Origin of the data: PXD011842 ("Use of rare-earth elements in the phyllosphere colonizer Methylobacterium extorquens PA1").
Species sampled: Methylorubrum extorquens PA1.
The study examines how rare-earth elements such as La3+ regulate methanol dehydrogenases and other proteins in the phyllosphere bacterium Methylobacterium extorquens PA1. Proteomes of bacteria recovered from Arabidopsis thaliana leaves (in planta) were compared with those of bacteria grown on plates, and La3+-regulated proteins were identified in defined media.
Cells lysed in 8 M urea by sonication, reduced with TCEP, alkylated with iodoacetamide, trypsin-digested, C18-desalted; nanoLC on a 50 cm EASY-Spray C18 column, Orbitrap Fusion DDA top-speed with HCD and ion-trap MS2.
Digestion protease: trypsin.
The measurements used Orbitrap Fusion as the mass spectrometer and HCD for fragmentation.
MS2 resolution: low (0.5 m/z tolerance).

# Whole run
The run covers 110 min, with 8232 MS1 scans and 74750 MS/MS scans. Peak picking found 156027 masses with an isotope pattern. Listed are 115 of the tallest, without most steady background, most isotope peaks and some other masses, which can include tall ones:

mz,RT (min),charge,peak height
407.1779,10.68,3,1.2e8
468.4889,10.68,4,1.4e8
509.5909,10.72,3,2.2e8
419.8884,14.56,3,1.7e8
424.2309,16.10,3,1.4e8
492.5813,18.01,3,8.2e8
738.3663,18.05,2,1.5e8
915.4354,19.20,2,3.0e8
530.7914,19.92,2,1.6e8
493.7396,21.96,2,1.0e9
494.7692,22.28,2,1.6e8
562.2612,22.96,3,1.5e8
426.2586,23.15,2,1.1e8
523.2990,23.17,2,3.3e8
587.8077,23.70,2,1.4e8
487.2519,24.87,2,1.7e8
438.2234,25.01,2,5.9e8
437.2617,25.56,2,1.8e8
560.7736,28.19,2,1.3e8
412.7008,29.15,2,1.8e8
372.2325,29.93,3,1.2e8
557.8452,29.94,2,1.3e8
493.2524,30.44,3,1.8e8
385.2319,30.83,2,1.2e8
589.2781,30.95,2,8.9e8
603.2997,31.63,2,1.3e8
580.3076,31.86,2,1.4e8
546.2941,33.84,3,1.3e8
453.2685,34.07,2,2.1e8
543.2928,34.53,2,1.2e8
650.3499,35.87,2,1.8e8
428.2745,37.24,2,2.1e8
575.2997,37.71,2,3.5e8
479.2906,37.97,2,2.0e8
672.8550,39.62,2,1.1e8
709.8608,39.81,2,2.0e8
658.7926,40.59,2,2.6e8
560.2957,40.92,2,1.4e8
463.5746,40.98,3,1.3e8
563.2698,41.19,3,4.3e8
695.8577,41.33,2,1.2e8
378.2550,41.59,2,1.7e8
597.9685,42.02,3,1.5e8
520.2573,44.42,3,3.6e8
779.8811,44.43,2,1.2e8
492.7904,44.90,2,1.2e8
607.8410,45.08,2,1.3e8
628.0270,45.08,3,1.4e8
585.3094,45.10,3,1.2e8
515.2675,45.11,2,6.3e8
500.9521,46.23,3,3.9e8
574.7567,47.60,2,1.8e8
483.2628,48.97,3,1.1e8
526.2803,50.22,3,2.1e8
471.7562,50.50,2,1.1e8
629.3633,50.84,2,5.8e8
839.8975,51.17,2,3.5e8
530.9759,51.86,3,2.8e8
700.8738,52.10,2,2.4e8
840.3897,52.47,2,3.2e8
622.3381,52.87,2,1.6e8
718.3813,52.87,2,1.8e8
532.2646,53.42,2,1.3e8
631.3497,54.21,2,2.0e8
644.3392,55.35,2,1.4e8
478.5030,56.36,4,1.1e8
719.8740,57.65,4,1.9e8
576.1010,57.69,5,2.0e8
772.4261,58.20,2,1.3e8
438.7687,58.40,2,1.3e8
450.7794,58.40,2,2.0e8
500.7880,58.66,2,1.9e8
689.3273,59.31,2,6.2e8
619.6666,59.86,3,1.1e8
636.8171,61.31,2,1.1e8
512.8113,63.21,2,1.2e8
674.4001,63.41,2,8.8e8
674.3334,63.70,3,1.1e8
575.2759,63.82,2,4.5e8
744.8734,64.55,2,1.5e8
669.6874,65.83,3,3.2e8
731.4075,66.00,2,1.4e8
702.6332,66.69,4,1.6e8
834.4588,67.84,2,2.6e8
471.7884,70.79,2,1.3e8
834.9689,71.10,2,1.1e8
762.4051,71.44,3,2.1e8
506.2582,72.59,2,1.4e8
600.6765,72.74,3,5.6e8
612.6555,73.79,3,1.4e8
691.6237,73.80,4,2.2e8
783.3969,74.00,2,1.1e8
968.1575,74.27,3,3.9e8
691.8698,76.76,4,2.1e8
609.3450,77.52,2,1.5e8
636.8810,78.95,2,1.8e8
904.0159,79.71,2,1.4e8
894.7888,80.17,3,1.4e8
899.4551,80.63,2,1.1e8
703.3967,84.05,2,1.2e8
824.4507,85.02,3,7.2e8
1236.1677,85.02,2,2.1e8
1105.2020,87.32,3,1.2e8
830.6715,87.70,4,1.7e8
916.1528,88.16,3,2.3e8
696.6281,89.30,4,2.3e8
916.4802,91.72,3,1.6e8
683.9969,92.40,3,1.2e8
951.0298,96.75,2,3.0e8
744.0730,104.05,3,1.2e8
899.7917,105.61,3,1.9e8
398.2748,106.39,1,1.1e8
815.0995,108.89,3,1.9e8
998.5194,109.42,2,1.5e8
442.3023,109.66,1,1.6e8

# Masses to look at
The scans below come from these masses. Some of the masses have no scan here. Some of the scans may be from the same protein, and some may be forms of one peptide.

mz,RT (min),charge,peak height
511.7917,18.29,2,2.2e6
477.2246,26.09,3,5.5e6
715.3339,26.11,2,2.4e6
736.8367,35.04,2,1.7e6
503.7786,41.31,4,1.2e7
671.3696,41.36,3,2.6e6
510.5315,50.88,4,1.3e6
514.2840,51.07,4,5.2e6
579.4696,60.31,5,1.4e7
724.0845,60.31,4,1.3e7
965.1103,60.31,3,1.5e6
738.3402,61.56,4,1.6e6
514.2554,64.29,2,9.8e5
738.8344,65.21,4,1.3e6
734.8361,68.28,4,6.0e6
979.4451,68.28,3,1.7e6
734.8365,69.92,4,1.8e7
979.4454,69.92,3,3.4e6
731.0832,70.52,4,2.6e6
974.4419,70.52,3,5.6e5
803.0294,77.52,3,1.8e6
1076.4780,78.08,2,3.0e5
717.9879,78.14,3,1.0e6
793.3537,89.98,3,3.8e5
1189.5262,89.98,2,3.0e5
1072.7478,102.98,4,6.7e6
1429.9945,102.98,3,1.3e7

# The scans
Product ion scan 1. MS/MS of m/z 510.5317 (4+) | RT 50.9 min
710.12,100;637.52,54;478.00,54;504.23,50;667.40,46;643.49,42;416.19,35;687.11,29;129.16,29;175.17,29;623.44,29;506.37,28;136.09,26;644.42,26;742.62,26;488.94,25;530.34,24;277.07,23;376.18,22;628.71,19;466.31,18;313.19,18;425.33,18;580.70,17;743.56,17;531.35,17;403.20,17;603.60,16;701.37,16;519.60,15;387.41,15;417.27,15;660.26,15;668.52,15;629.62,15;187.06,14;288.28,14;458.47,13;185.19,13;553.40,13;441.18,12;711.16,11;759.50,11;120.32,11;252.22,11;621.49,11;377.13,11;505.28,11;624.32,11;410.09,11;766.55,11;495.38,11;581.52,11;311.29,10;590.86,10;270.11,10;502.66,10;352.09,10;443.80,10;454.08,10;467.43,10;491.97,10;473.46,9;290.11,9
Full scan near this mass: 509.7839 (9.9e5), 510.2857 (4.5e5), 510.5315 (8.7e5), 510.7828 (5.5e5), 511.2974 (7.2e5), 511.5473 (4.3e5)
Ranking: {"[+27.9949]-KLLTHPDRNGIVYTLDR": 0.50}
Peaks accounted for: a1 (129.16) | Y immonium (136.09) | y1 (175.17) | b2-H2O (252.22) | b2 (270.11) | y2 (290.11) | b5²⁺ (311.29) | y3 (403.20) | b4-H2O (466.31) | b8²⁺ (495.38) | y4 (504.23) | y4 isotope (505.28) | b5 (621.49) | b11²⁺ (637.52) | y5 (667.40) | y5 isotope (668.52) | b12²⁺ (687.11) | y12²⁺ (710.12) | y6 (766.55)

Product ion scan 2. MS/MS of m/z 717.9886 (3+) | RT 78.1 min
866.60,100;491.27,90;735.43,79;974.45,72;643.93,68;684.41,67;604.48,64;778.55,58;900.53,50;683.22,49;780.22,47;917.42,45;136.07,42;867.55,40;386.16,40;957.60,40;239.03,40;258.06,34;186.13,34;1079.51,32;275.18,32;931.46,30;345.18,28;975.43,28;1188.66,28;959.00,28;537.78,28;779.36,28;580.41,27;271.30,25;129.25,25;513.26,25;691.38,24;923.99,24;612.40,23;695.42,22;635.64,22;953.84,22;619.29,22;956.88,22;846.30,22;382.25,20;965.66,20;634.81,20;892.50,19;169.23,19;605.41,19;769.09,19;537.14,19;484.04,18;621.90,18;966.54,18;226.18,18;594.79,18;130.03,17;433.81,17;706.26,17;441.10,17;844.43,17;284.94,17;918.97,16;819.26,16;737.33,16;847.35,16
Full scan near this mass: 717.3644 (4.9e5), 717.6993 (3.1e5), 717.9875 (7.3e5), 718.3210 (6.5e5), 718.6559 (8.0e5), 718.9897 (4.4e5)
Ranking: {"HDEWDYAGVNVMMLSEQK": 0.99}
Peaks accounted for: Y immonium (136.07) | y2 (275.18) | b4²⁺ (284.94) | b3 (382.25) | y7²⁺ (433.81) | y4 (491.27) | b9²⁺ (537.14) | y5 (604.48) | y5 isotope (605.41) | b11-H2O²⁺ (634.81) | b11²⁺ (643.93) | b5 (683.22) | y6 (735.43) | b6 (846.30) | y7 (866.60) | y7 isotope (867.55) | b7 (917.42) | y8 (965.66) | b8 (974.45) | b8 isotope (975.43) | y9 (1079.51)

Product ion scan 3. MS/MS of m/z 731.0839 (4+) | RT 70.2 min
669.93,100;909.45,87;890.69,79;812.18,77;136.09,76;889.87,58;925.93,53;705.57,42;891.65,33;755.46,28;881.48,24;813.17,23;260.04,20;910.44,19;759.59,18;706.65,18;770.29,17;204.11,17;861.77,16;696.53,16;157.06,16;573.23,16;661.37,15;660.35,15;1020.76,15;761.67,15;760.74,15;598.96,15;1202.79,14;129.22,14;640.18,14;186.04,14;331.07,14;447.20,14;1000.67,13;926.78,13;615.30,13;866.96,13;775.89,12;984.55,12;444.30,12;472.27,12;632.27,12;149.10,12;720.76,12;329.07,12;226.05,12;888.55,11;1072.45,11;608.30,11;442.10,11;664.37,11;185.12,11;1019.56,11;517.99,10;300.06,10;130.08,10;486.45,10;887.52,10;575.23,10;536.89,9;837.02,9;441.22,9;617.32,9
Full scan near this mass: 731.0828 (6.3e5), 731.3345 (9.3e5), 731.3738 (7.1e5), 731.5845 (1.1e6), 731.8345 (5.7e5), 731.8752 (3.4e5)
Ranking: {"[+27.9949]-TPHDEWDYAGVNVMMLSEQKDKDGK": 0.40}
Peaks accounted for: Y immonium (136.09) | y2-H2O (186.04) | y2 (204.11) | y4 (447.20) | y9²⁺ (517.99) | b8²⁺ (536.89) | b5 (608.30) | y12²⁺ (705.57) | y14²⁺ (812.18) | y15²⁺ (861.77) | y16²⁺ (889.87) | b7 (909.45) | b7 isotope (910.44) | y17²⁺ or b24³⁺ (925.93) | b8 (1072.45)

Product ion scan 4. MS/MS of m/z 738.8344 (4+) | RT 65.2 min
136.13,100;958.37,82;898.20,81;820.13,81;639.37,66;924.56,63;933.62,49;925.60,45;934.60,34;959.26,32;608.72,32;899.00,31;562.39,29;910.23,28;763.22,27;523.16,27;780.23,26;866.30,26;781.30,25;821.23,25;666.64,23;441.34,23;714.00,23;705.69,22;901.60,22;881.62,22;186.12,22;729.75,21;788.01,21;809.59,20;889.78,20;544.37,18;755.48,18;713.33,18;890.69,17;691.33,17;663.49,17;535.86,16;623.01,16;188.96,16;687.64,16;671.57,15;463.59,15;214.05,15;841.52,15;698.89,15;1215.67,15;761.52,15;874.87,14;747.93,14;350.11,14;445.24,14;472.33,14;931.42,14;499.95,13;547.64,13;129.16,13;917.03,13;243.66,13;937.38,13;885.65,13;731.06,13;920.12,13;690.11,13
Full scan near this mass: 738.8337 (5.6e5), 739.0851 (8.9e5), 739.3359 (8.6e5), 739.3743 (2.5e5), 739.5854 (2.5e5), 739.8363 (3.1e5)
Ranking: none found

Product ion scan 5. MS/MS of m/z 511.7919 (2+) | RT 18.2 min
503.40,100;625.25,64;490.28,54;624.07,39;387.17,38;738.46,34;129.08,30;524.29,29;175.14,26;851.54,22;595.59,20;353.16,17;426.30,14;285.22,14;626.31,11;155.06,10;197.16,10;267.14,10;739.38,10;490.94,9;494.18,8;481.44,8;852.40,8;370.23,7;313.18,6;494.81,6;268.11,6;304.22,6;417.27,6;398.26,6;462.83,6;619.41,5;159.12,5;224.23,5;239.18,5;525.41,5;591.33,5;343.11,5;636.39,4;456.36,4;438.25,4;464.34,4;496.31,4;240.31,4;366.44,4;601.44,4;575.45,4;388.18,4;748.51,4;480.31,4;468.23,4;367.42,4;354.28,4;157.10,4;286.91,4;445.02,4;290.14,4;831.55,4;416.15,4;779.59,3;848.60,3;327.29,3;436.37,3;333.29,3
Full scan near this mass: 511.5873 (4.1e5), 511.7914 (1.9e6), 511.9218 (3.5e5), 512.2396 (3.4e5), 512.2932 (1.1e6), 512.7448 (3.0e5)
Ranking: {"K[+43.0058]LLTHPDR": 0.75, "[+43.0058]-KLLTHPDR": 0.15}
Peaks accounted for (top candidate): y1-H2O (157.10) | y1 (175.14) | b2-H2O (267.14) | b2 (285.22) | y2 (290.14) | y5²⁺ (313.18) | y3 (387.17) | y3 isotope (388.18) | b3 (398.26) | y7²⁺ (426.30) | y4 (524.29) | y4 isotope (525.41) | b5-NH3 (619.41) | y5 (625.25) | y5 isotope (626.31) | b5 (636.39) | y6 (738.46) | y6 isotope (739.38) | b7-NH3 (831.55) | b7 (848.60) | y7 (851.54) | y7 isotope (852.40)

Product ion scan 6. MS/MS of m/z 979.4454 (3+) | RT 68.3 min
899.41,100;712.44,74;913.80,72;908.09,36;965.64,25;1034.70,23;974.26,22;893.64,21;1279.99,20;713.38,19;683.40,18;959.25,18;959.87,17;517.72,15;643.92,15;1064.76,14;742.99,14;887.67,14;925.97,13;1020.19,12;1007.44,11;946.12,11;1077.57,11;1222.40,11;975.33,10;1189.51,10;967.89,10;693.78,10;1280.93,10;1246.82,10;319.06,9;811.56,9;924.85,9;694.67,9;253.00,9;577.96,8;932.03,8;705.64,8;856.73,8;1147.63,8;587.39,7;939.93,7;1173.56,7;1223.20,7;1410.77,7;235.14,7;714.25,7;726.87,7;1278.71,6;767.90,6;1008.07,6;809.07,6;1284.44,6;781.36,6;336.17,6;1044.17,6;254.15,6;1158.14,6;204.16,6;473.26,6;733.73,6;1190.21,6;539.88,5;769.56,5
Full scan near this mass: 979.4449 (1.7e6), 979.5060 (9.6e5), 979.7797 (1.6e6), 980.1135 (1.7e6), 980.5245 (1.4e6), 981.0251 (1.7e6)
Ranking: unidentified

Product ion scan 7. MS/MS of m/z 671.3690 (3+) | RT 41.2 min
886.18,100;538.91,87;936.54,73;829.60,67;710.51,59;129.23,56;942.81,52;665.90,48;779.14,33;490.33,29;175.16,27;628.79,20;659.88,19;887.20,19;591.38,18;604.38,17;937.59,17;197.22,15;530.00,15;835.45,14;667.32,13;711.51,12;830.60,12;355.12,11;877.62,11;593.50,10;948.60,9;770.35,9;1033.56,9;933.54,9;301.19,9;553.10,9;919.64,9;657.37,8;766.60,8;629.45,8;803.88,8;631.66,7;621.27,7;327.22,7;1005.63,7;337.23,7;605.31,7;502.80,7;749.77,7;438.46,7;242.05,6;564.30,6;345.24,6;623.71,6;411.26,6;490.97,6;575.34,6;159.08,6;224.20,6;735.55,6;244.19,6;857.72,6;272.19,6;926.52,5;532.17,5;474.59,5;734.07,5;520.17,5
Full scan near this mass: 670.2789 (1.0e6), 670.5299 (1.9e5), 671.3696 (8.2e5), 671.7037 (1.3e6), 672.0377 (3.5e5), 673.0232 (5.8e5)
Ranking: {"KLLTHPDRN[+0.9840]GIVYTLDR": 0.98}
Peaks accounted for: y1 (175.16) | b2-H2O (224.20) | b2 (242.05) | y2-H2O (272.19) | a3 (327.22) | b3-H2O (337.23) | b3 (355.12) | b4-H2O (438.46) | b9-H2O²⁺ (530.00) | b9²⁺ (538.91) | y15³⁺ (591.38) | b5 (593.50) | y10²⁺ (604.38) | y16³⁺ (628.79) | y5 (667.32) | y12²⁺ (710.51) | y6 (766.60) | y13²⁺ (779.14) | y14²⁺ (829.60) | y15²⁺ (886.18) | b16²⁺ (919.64) | y16-H2O²⁺ or a8 (933.54) | y8 (936.54) | y8 isotope (937.59) | y16²⁺ (942.81) | y9-H2O (1033.56)

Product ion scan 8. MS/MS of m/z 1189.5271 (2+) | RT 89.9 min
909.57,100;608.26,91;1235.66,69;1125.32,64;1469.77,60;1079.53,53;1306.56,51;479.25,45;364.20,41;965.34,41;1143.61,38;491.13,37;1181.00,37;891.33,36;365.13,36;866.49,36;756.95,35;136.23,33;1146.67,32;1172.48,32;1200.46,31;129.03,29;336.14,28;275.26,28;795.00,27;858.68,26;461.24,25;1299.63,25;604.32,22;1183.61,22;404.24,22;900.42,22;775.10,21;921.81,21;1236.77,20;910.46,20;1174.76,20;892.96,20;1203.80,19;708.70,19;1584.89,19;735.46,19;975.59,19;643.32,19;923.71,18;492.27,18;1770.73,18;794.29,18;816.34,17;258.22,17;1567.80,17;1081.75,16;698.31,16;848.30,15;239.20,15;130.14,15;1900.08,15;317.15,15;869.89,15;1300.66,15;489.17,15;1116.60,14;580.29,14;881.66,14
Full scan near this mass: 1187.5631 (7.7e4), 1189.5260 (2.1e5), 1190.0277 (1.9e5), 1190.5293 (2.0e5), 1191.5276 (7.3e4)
Relative to scan 2, this peptide measures about 226.10 Da heavier. Shared peaks include scan 2's y2, y4, y5, y6, y7, y8 and y9. Shifted by that mass, divided by the ion's charge: that scan's b3 to 608.26 (b5 here), b5 to 909.57 (b7 here), b7 to 1143.61 (b9 here), b8 to 1200.46 (b10 here), b11²⁺ to 756.95 (b13²⁺ here).
Ranking: {"[+27.9949]-TPHDEWDYAGVNVMMLSEQK": 0.90}
Peaks accounted for: Y immonium (136.23) | y2-NH3 (258.22) | y2 (275.26) | a3 (336.14) | b3 (364.20) | y3 (404.24) | b4-H2O (461.24) | b4 (479.25) | y4 (491.13) | a5 (580.29) | y5 (604.32) | b5 (608.26) | y6 (735.46) | b13²⁺ (756.95) | b6 (794.29) | y7 (866.49) | b7-H2O (891.33) | b7 (909.57) | b7 isotope (910.46) | y8 (965.34) | y9 (1079.53) | y19²⁺ (1125.32) | b9 (1143.61) | parent-H2O²⁺ (1181.00) | b10 (1200.46) | y11 (1235.66) | y11 isotope (1236.77) | b11 (1299.63) | b11 isotope (1300.66) | y12 (1306.56) | y13 (1469.77) | y14-NH3 (1567.80) | y14 (1584.89) | y15 (1770.73) | y16 (1900.08)

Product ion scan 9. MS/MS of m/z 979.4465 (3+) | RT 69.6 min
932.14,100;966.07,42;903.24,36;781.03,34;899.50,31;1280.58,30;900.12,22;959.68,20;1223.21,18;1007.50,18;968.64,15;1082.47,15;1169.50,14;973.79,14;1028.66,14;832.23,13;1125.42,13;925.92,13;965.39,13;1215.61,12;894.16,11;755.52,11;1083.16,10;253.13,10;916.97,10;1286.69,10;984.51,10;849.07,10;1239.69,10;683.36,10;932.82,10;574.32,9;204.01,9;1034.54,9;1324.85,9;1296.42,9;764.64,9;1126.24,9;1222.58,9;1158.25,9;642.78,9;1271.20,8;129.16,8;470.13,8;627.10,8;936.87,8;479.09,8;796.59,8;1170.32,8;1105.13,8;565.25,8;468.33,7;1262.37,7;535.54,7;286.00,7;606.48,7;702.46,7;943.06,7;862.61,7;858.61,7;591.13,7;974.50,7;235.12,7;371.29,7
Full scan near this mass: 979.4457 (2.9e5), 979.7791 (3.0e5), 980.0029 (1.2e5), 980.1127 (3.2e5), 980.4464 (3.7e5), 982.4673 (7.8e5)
Ranking: no confident match

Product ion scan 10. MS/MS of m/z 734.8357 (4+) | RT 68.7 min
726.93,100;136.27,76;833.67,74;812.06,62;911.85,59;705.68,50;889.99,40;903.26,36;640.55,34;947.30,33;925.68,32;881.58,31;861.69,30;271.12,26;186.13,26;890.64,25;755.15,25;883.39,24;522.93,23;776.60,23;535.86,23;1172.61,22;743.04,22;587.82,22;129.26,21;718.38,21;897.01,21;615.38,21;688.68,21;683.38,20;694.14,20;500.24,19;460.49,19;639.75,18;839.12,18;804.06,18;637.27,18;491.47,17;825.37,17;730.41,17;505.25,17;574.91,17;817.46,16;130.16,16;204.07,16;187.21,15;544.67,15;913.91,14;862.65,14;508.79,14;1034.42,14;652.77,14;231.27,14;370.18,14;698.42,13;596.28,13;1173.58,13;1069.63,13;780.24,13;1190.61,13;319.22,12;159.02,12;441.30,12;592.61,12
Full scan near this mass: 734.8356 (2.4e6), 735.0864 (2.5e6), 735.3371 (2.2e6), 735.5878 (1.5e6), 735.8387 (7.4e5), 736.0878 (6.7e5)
Ranking: {"TPHDEWDYAGVNVMMLSEQKDK[+43.0058]DGK": 0.15, "TPHDEWDYAGVNVMMLSEQK[+43.0058]DKDGK": 0.15}
Peaks accounted for (top candidate): y1-H2O (129.26) | Y immonium (136.27) | y3 (319.22) | b7²⁺ (441.30) | b8²⁺ (522.93) | y10²⁺ (596.28) | y12²⁺ (726.93) | b13²⁺ (743.04) | y13²⁺ (776.60) | y14²⁺ (833.67) | y7 (861.69) | y7 isotope (862.65) | b7 (881.58) | y15²⁺ (883.39) | y16²⁺ (911.85) | y17²⁺ (947.30) | b10 (1172.61) | b10 isotope (1173.58) | y10 (1190.61)

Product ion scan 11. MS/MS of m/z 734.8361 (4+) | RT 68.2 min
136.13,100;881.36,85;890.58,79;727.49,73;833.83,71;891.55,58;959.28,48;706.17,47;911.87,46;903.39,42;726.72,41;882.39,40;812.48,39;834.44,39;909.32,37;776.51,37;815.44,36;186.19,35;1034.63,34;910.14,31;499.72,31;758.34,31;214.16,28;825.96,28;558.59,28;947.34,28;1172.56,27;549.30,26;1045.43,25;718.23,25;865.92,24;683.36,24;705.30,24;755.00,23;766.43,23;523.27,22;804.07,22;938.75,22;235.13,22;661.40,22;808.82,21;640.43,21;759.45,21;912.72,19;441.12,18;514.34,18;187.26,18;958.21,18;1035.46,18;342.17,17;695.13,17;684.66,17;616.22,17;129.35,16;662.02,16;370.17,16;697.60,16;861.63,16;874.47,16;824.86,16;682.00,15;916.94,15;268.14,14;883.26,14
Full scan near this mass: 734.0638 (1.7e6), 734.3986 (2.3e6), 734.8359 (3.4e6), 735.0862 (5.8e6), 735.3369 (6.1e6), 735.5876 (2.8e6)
Ranking: {"TPHDEWDYAGVNVMMLSEQK[+43.0058]DKDGK": 0.15, "TPHDEWDYAGVNVMMLSEQKDK[+43.0058]DGK": 0.15}
Peaks accounted for (top candidate): Y immonium (136.13) | y2-H2O (186.19) | b7²⁺ (441.12) | y11²⁺ (661.40) | y12²⁺ (726.72) | b6 (766.43) | y13²⁺ (776.51) | b14²⁺ (808.82) | y14²⁺ (833.83) | y7 (861.63) | b7 (881.36) | b7 isotope (882.39) | y16²⁺ or b23³⁺ (911.87) | y17²⁺ (947.34) | b10 or y10-H2O (1172.56)

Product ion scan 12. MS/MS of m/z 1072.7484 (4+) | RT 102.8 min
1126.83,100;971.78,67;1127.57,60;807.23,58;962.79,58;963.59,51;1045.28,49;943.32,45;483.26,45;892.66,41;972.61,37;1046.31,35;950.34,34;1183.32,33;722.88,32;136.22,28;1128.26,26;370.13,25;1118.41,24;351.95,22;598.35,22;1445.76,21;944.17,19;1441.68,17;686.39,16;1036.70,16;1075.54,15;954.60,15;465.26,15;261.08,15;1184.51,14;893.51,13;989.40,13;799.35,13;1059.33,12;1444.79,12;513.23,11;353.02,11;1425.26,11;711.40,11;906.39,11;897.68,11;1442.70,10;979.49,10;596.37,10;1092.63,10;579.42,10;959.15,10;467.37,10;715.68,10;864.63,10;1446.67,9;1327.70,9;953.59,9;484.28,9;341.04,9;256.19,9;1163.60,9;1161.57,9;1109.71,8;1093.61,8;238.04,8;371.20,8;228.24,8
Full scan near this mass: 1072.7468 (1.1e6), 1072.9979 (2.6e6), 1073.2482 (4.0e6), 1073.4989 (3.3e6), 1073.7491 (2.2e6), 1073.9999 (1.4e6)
Ranking: {"IGGGTNWGWYAYDPGTNLIYFGTGNPAPWNETMRPGDNK": 0.90}
Peaks accounted for: Y immonium (136.22) | b3 (228.24) | y2 (261.08) | b6-NH3 (483.26) | b6-NH3 isotope (484.28) | y5-NH3 (513.23) | y6 or b7 (686.39) | y12²⁺ (722.88) | y7-H2O (799.35) | y14²⁺ (807.23) | y16²⁺ or y24-H2O³⁺ (892.66) | y17²⁺ (943.32) | y18²⁺ (971.78) | y19²⁺ (1045.28) | b10-NH3 (1075.54) | b10 (1092.63) | b10 isotope (1093.61) | y20²⁺ (1126.83) | y10 (1161.57) | b11 (1163.60) | y21²⁺ (1183.32) | b13 (1441.68) | b13 isotope (1442.70) | y12 (1444.79)

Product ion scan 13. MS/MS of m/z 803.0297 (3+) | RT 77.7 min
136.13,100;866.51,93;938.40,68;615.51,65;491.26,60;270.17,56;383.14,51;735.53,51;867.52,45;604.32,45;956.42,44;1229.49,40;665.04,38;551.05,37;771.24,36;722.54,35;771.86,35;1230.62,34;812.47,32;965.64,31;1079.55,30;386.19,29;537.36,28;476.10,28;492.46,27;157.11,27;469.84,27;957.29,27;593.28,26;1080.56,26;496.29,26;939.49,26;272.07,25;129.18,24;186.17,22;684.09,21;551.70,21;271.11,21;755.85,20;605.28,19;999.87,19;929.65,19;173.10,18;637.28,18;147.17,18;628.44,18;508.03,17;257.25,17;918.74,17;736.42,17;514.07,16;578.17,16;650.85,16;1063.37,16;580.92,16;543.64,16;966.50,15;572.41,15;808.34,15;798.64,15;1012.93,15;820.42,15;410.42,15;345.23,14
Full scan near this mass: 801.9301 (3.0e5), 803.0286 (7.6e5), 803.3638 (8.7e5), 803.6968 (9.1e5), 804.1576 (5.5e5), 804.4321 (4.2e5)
Ranking: {"[+57.0215]-TPHDEWDYAGVNVMMLSEQK": 0.40}
Peaks accounted for: y1-H2O (129.18) | Y immonium (136.13) | y1 (147.17) | y2-H2O (257.25) | y3-H2O (386.19) | b7²⁺ (469.84) | y4 (491.26) | b8²⁺ (551.70) | y10-H2O²⁺ (580.92) | y5 (604.32) | y5 isotope (605.28) | b10²⁺ (615.51) | b5 (637.28) | b11²⁺ (665.04) | y13²⁺ or y6 (735.53) | b13²⁺ (771.24) | y7 (866.51) | y7 isotope (867.52) | b7 (938.40) | b7 isotope (939.49) | y8 (965.64) | y8 isotope (966.50) | y9 (1079.55) | y9 isotope (1080.56) | b10 (1229.49) | b10 isotope (1230.62)

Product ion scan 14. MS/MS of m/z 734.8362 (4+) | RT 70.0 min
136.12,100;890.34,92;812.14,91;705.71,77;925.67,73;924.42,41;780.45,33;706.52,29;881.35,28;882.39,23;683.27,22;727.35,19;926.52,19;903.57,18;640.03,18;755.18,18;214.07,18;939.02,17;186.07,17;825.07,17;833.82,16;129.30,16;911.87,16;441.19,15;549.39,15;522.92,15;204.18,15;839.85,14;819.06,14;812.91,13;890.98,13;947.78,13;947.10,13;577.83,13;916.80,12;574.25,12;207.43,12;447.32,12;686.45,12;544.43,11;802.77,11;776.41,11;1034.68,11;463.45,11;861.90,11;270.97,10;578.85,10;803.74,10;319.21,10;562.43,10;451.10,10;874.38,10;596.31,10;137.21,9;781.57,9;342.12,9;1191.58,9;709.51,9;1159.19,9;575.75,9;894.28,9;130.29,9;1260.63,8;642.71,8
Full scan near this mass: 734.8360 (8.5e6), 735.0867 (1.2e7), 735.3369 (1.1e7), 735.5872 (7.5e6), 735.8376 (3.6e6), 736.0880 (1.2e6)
Ranking: not identified

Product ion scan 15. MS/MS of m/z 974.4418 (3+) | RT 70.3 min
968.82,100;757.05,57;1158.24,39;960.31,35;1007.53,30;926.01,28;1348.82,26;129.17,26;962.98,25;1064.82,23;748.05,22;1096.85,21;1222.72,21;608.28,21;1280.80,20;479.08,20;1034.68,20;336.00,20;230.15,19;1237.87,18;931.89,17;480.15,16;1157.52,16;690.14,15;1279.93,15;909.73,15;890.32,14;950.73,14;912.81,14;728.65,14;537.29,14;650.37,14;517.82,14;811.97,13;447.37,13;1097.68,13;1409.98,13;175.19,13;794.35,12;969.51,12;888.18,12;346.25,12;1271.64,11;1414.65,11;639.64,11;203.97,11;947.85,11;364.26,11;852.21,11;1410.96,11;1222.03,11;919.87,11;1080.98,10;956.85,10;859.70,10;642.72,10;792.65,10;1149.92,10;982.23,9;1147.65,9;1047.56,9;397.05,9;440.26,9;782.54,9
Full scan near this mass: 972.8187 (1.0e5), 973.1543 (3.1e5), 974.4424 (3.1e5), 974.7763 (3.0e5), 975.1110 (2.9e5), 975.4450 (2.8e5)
Compared with scan 8, this peptide measures about 543.26 Da heavier. Recurring here: scan 8's b3, b4, b5, b6 and b13²⁺. Shifted by that mass: scan 8's y4 to 1034.68 (y9 here), y5 to 1147.65 (y10 here).
Ranking: {"[+27.9949]-TPHDEWDYAGVNVMMLSEQKDKDGK": 0.75}
Peaks accounted for: y1-H2O (129.17) | y2 (203.97) | b3 (364.26) | y4 (447.37) | b4 (479.08) | y9²⁺ (517.82) | b5 (608.28) | b11²⁺ (650.37) | y6 (690.14) | b13²⁺ (757.05) | b6 (794.35) | y14²⁺ (811.97) | b15²⁺ (888.18) | y16²⁺ (890.32) | parent-H2O³⁺ (968.82) | y9 (1034.68) | y19²⁺ (1064.82) | y10 (1147.65) | y20²⁺ (1157.52) | y21²⁺ (1222.03) | b21²⁺ (1237.87) | y22²⁺ (1279.93)

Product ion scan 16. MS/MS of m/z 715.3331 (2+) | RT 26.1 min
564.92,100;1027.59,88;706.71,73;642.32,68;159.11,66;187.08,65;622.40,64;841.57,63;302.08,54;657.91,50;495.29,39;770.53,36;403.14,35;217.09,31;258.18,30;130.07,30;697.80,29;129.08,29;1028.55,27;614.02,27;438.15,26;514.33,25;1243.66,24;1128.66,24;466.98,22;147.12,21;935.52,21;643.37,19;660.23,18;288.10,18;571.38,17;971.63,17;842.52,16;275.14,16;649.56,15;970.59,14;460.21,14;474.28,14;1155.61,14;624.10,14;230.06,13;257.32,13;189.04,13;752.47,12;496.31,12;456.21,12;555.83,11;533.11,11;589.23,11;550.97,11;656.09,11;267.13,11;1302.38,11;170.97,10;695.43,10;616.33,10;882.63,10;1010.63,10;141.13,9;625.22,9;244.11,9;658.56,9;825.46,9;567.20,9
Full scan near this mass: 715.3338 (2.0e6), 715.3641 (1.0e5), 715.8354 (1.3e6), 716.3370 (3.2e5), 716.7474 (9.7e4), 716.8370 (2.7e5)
Ranking: {"DADTGEAKFGYQK": 0.99}
Peaks accounted for: y1 (147.12) | a2 (159.11) | b2 (187.08) | y2-NH3 (258.18) | y2 (275.14) | b3 (302.08) | b4 (403.14) | y3 (438.15) | b5 (460.21) | y4 (495.29) | y4 isotope (496.31) | y9²⁺ (514.33) | y10²⁺ (564.92) | b6 (589.23) | y11²⁺ (622.40) | y5 (642.32) | y5 isotope (643.37) | y12²⁺ (657.91) | b7 (660.23) | parent-H2O²⁺ (706.71) | y6-H2O (752.47) | y6 (770.53) | y7 (841.57) | y7 isotope (842.52) | b9 (935.52) | y8 (970.59) | y9 (1027.59) | y9 isotope (1028.55) | y10 (1128.66) | b11 (1155.61) | y11 (1243.66)

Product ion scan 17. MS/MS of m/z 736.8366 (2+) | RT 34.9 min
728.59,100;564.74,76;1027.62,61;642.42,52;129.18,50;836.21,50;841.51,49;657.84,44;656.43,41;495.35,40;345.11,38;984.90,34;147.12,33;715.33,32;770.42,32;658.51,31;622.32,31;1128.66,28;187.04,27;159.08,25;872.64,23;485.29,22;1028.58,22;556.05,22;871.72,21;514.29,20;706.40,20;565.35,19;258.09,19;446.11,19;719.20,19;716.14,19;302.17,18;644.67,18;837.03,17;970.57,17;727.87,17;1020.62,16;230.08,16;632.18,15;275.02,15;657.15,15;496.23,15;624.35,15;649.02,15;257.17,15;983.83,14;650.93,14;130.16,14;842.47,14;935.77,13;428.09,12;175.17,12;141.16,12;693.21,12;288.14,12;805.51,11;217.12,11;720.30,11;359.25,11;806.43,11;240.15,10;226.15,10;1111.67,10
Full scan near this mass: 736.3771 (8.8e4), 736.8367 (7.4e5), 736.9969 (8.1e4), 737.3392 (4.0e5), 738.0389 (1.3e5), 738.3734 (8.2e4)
Compared with scan 16, this peptide measures about 43.01 Da heavier. Shared peaks include scan 16's y7, y8, y9, y9²⁺, y10, y10²⁺, y11²⁺ and y12²⁺. Shifted by that mass: scan 16's b2 to 230.08, b3 to 345.11, b4 to 446.11, b6 to 632.18.
Ranking: {"[+43.0058]-DADTGEAKFGYQK": 0.90}
Peaks accounted for: y1-H2O (129.18) | y1 (147.12) | b1 (159.08) | b2 (230.08) | y2-H2O (257.17) | b3 (345.11) | b4-H2O (428.09) | b4 (446.11) | b5-H2O (485.29) | y4 (495.35) | y4 isotope (496.23) | y9²⁺ (514.29) | y10²⁺ (564.74) | y11²⁺ (622.32) | y5-H2O (624.35) | b6 (632.18) | y5 (642.42) | y12²⁺ (657.84) | parent-H2O²⁺ (727.87) | y6 (770.42) | y7 (841.51) | y7 isotope (842.47) | y8 (970.57) | y9 (1027.62) | y9 isotope (1028.58) | y10 (1128.66)

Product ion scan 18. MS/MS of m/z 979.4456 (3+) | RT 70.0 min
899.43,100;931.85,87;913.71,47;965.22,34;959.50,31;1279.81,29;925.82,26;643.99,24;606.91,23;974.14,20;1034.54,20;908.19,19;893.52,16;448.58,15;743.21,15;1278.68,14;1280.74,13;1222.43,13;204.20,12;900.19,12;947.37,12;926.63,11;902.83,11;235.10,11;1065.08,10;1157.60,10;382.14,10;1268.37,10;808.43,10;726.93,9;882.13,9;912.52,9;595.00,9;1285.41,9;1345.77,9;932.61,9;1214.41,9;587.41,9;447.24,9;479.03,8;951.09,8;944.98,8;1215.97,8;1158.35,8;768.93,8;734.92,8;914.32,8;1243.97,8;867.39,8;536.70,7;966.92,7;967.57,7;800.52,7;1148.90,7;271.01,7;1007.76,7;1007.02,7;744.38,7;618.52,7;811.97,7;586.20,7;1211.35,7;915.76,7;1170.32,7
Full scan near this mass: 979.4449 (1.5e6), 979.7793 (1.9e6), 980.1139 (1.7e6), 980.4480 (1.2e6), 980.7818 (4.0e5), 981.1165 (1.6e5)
Ranking: unknown

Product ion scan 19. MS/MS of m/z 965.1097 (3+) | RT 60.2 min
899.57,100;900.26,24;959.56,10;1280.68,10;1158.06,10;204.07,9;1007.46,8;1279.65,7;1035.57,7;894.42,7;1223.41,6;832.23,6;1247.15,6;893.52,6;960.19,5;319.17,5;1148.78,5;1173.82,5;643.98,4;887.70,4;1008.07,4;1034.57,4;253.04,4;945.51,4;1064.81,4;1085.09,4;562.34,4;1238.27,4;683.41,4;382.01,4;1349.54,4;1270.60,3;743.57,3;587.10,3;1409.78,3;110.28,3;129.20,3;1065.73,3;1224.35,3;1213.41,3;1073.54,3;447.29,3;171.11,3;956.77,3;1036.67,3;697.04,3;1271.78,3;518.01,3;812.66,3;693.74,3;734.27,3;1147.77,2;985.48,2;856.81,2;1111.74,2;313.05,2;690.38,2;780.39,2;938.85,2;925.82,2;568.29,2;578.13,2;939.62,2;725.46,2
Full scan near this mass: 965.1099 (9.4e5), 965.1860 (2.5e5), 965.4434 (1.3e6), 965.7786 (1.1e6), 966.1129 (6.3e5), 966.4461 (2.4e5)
Ranking: {"TPHDEWDYAGVNVMMLSEQKDKDGK": 0.99}
Peaks accounted for: y1-H2O (129.20) | a2 (171.11) | y2 (204.07) | y3 (319.17) | y4 (447.29) | y5 (562.34) | y6 (690.38) | y23³⁺ (899.57) | parent-H2O³⁺ (959.56) | y18²⁺ (1007.46) | y9 (1034.57) | y19²⁺ (1064.81) | y10 (1147.77) | y12 (1409.78)

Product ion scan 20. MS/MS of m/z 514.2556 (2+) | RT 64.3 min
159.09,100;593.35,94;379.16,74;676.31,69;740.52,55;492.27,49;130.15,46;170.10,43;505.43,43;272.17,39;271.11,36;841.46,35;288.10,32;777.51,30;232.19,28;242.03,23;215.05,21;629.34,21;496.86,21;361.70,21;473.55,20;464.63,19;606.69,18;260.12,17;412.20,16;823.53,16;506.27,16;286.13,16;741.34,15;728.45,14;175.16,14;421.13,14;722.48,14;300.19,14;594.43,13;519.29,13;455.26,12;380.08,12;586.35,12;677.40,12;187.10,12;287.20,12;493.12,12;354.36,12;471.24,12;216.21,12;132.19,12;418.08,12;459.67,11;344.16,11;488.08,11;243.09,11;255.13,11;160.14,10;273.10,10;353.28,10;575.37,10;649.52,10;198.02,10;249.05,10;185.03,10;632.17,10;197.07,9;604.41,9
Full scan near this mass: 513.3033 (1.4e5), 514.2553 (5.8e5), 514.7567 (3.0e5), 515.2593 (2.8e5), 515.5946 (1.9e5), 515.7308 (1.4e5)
Ranking: {"WTM[+15.9949]TIFGR": 0.99}
Peaks accounted for: y1 (175.16) | y2 (232.19) | a2 (260.12) | b2 (288.10) | y3 (379.16) | y3 isotope (380.08) | y4 (492.27) | y4 isotope (493.12) | parent-H2O²⁺ (505.43) | y5-H2O (575.37) | y5 (593.35) | y5 isotope (594.43) | y6 (740.52) | y6 isotope (741.34) | y7 (841.46)

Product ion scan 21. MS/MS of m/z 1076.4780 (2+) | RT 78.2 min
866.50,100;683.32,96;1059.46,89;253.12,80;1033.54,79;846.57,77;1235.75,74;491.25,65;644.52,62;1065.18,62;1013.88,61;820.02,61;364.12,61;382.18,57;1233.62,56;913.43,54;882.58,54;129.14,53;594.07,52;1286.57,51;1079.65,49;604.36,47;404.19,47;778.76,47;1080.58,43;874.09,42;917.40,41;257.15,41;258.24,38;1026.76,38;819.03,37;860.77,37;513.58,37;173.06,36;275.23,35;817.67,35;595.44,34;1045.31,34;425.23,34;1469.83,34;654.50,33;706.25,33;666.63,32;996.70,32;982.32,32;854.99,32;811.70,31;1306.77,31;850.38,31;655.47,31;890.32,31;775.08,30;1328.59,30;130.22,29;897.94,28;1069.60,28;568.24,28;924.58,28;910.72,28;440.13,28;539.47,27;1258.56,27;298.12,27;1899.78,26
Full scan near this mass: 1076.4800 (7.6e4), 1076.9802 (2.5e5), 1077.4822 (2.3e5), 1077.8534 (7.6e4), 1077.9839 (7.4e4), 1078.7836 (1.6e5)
The same neutral mass as scan 2, at another charge and at about the same time. Recurring here: scan 2's b3, b5, b7, y2, y4, y5, y7 and y9.
Ranking: {"HDEWDYAGVNVMMLSEQK": 0.99}
Peaks accounted for: y1-H2O (129.14) | b2 (253.12) | y2-H2O (257.15) | y2 (275.23) | b3-H2O (364.12) | b3 (382.18) | y3 (404.19) | y4 (491.25) | b4 (568.24) | y5 (604.36) | b5 (683.32) | b13²⁺ (775.08) | y7 (866.50) | b7 (917.40) | y9 (1079.65) | y11 (1235.75) | a11 (1258.56) | b11 (1286.57) | y12 (1306.77) | y13 (1469.83) | y16 (1899.78)

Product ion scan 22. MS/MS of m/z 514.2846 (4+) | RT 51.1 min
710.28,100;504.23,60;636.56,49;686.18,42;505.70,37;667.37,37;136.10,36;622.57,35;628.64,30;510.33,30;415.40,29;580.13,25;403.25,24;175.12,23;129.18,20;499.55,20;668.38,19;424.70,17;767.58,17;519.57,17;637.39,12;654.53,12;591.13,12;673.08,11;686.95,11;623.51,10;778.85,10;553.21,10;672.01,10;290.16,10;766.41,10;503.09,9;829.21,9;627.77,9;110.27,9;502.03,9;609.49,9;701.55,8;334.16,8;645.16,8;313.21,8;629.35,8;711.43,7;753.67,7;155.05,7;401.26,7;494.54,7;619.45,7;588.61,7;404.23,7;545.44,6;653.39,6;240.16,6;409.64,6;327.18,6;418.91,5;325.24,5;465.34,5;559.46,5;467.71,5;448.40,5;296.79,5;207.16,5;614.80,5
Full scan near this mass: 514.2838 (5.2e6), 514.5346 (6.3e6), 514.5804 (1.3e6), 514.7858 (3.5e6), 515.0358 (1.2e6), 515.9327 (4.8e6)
Ranking: {"[+43.0058]-KLLTHPDRNGIVYTLDR": 0.45, "K[+43.0058]LLTHPDRNGIVYTLDR": 0.10}
Peaks accounted for (top candidate): Y immonium (136.10) | y1 (175.12) | y2 (290.16) | y5²⁺ (334.16) | y3 (403.25) | y3 isotope (404.23) | b8²⁺ (503.09) | y4 (504.23) | y13³⁺ (519.57) | y14³⁺ (553.21) | b5-NH3 (619.45) | y16³⁺ (628.64) | b11²⁺ (645.16) | y5 (667.37) | y5 isotope (668.38) | y12²⁺ (710.28) | y6 (766.41) | y13²⁺ (778.85) | y14²⁺ (829.21)

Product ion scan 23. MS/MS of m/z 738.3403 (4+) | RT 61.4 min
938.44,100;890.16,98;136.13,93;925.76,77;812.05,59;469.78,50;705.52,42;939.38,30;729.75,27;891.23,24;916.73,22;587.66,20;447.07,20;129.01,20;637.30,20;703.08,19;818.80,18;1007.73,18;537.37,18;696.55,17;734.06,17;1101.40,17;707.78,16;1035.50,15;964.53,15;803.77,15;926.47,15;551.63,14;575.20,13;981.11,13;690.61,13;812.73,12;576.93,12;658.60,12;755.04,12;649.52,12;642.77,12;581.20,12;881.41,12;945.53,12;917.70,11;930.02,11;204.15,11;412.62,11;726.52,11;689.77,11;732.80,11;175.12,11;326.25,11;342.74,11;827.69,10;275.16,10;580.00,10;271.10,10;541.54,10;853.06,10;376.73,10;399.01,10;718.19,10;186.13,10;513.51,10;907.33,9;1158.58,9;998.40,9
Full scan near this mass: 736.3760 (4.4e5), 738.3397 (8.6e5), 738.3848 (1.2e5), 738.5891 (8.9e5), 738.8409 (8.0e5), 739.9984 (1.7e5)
Ranking: {"[+57.0215]-TPHDEWDYAGVNVMMLSEQKDKDGK": 0.25, "TPH[+57.0215]DEWDYAGVNVMMLSEQKDKDGK": 0.05}
Peaks accounted for (top candidate): Y immonium (136.13) | y2-H2O (186.13) | y2 (204.15) | b7²⁺ (469.78) | b5 (637.30) | y6 (690.61) | y12²⁺ (705.52) | parent-H2O⁴⁺ (734.06) | y13²⁺ (755.04) | y14²⁺ (812.05) | y16²⁺ (890.16) | b23³⁺ or y17-H2O²⁺ (916.73) | y17²⁺ (925.76) | b7 (938.44) | b7 isotope (939.38) | b8 (1101.40)

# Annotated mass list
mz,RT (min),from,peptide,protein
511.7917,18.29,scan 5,K[+43.0058]LLTHPDR (site uncertain),mxaF
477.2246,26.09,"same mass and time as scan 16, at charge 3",DADTGEAKFGYQK,mxaF
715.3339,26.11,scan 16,DADTGEAKFGYQK,mxaF
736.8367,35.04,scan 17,[+43.0058]-DADTGEAKFGYQK,mxaF
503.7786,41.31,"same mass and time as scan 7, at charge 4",KLLTHPDRN[+0.9840]GIVYTLDR,mxaF
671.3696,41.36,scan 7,KLLTHPDRN[+0.9840]GIVYTLDR,mxaF
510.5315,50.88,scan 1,[+27.9949]-KLLTHPDRNGIVYTLDR (only a guess),"mxaF, if the peptide is right"
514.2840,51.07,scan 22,[+43.0058]-KLLTHPDRNGIVYTLDR (only a guess),"mxaF, if the peptide is right"
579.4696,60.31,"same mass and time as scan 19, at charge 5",TPHDEWDYAGVNVMMLSEQKDKDGK,mxaF
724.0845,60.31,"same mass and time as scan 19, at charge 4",TPHDEWDYAGVNVMMLSEQKDKDGK,mxaF
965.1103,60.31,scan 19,TPHDEWDYAGVNVMMLSEQKDKDGK,mxaF
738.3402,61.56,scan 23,[+57.0215]-TPHDEWDYAGVNVMMLSEQKDKDGK (only a guess),"mxaF, if the peptide is right"
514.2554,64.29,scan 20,WTM[+15.9949]TIFGR,mxaF
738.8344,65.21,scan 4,unknown,-
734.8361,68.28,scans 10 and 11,TPHDEWDYAGVNVMMLSEQK[+43.0058]DKDGK (only a guess),"mxaF, if the peptide is right"
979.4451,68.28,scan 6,unknown,-
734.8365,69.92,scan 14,unknown,-
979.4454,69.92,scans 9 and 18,unknown,-
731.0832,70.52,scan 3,[+27.9949]-TPHDEWDYAGVNVMMLSEQKDKDGK (only a guess),"mxaF, if the peptide is right"
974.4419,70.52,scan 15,[+27.9949]-TPHDEWDYAGVNVMMLSEQKDKDGK (uncertain),"mxaF, if the peptide is right"
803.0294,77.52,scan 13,[+57.0215]-TPHDEWDYAGVNVMMLSEQK (only a guess),"mxaF, if the peptide is right"
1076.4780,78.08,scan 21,HDEWDYAGVNVMMLSEQK,mxaF
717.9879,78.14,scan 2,HDEWDYAGVNVMMLSEQK,mxaF
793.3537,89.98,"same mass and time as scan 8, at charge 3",[+27.9949]-TPHDEWDYAGVNVMMLSEQK,mxaF
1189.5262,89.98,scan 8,[+27.9949]-TPHDEWDYAGVNVMMLSEQK,mxaF
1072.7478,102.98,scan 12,IGGGTNWGWYAYDPGTNLIYFGTGNPAPWNETMRPGDNK,mxaF
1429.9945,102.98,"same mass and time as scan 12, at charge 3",IGGGTNWGWYAYDPGTNLIYFGTGNPAPWNETMRPGDNK,mxaF

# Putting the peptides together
- Scans 2, 5, 7, 8, 12, 16, 17, 19, 20 and 21: 8 peptides of Methanol dehydrogenase, alpha subunit (mxaF, A0A1P8QPB7, Methylorubrum extorquens). These scans cover residues 264-348 and 351-367 of its 626 residues. Scans 1, 3, 10, 11, 13, 15, 22 and 23 may belong here too.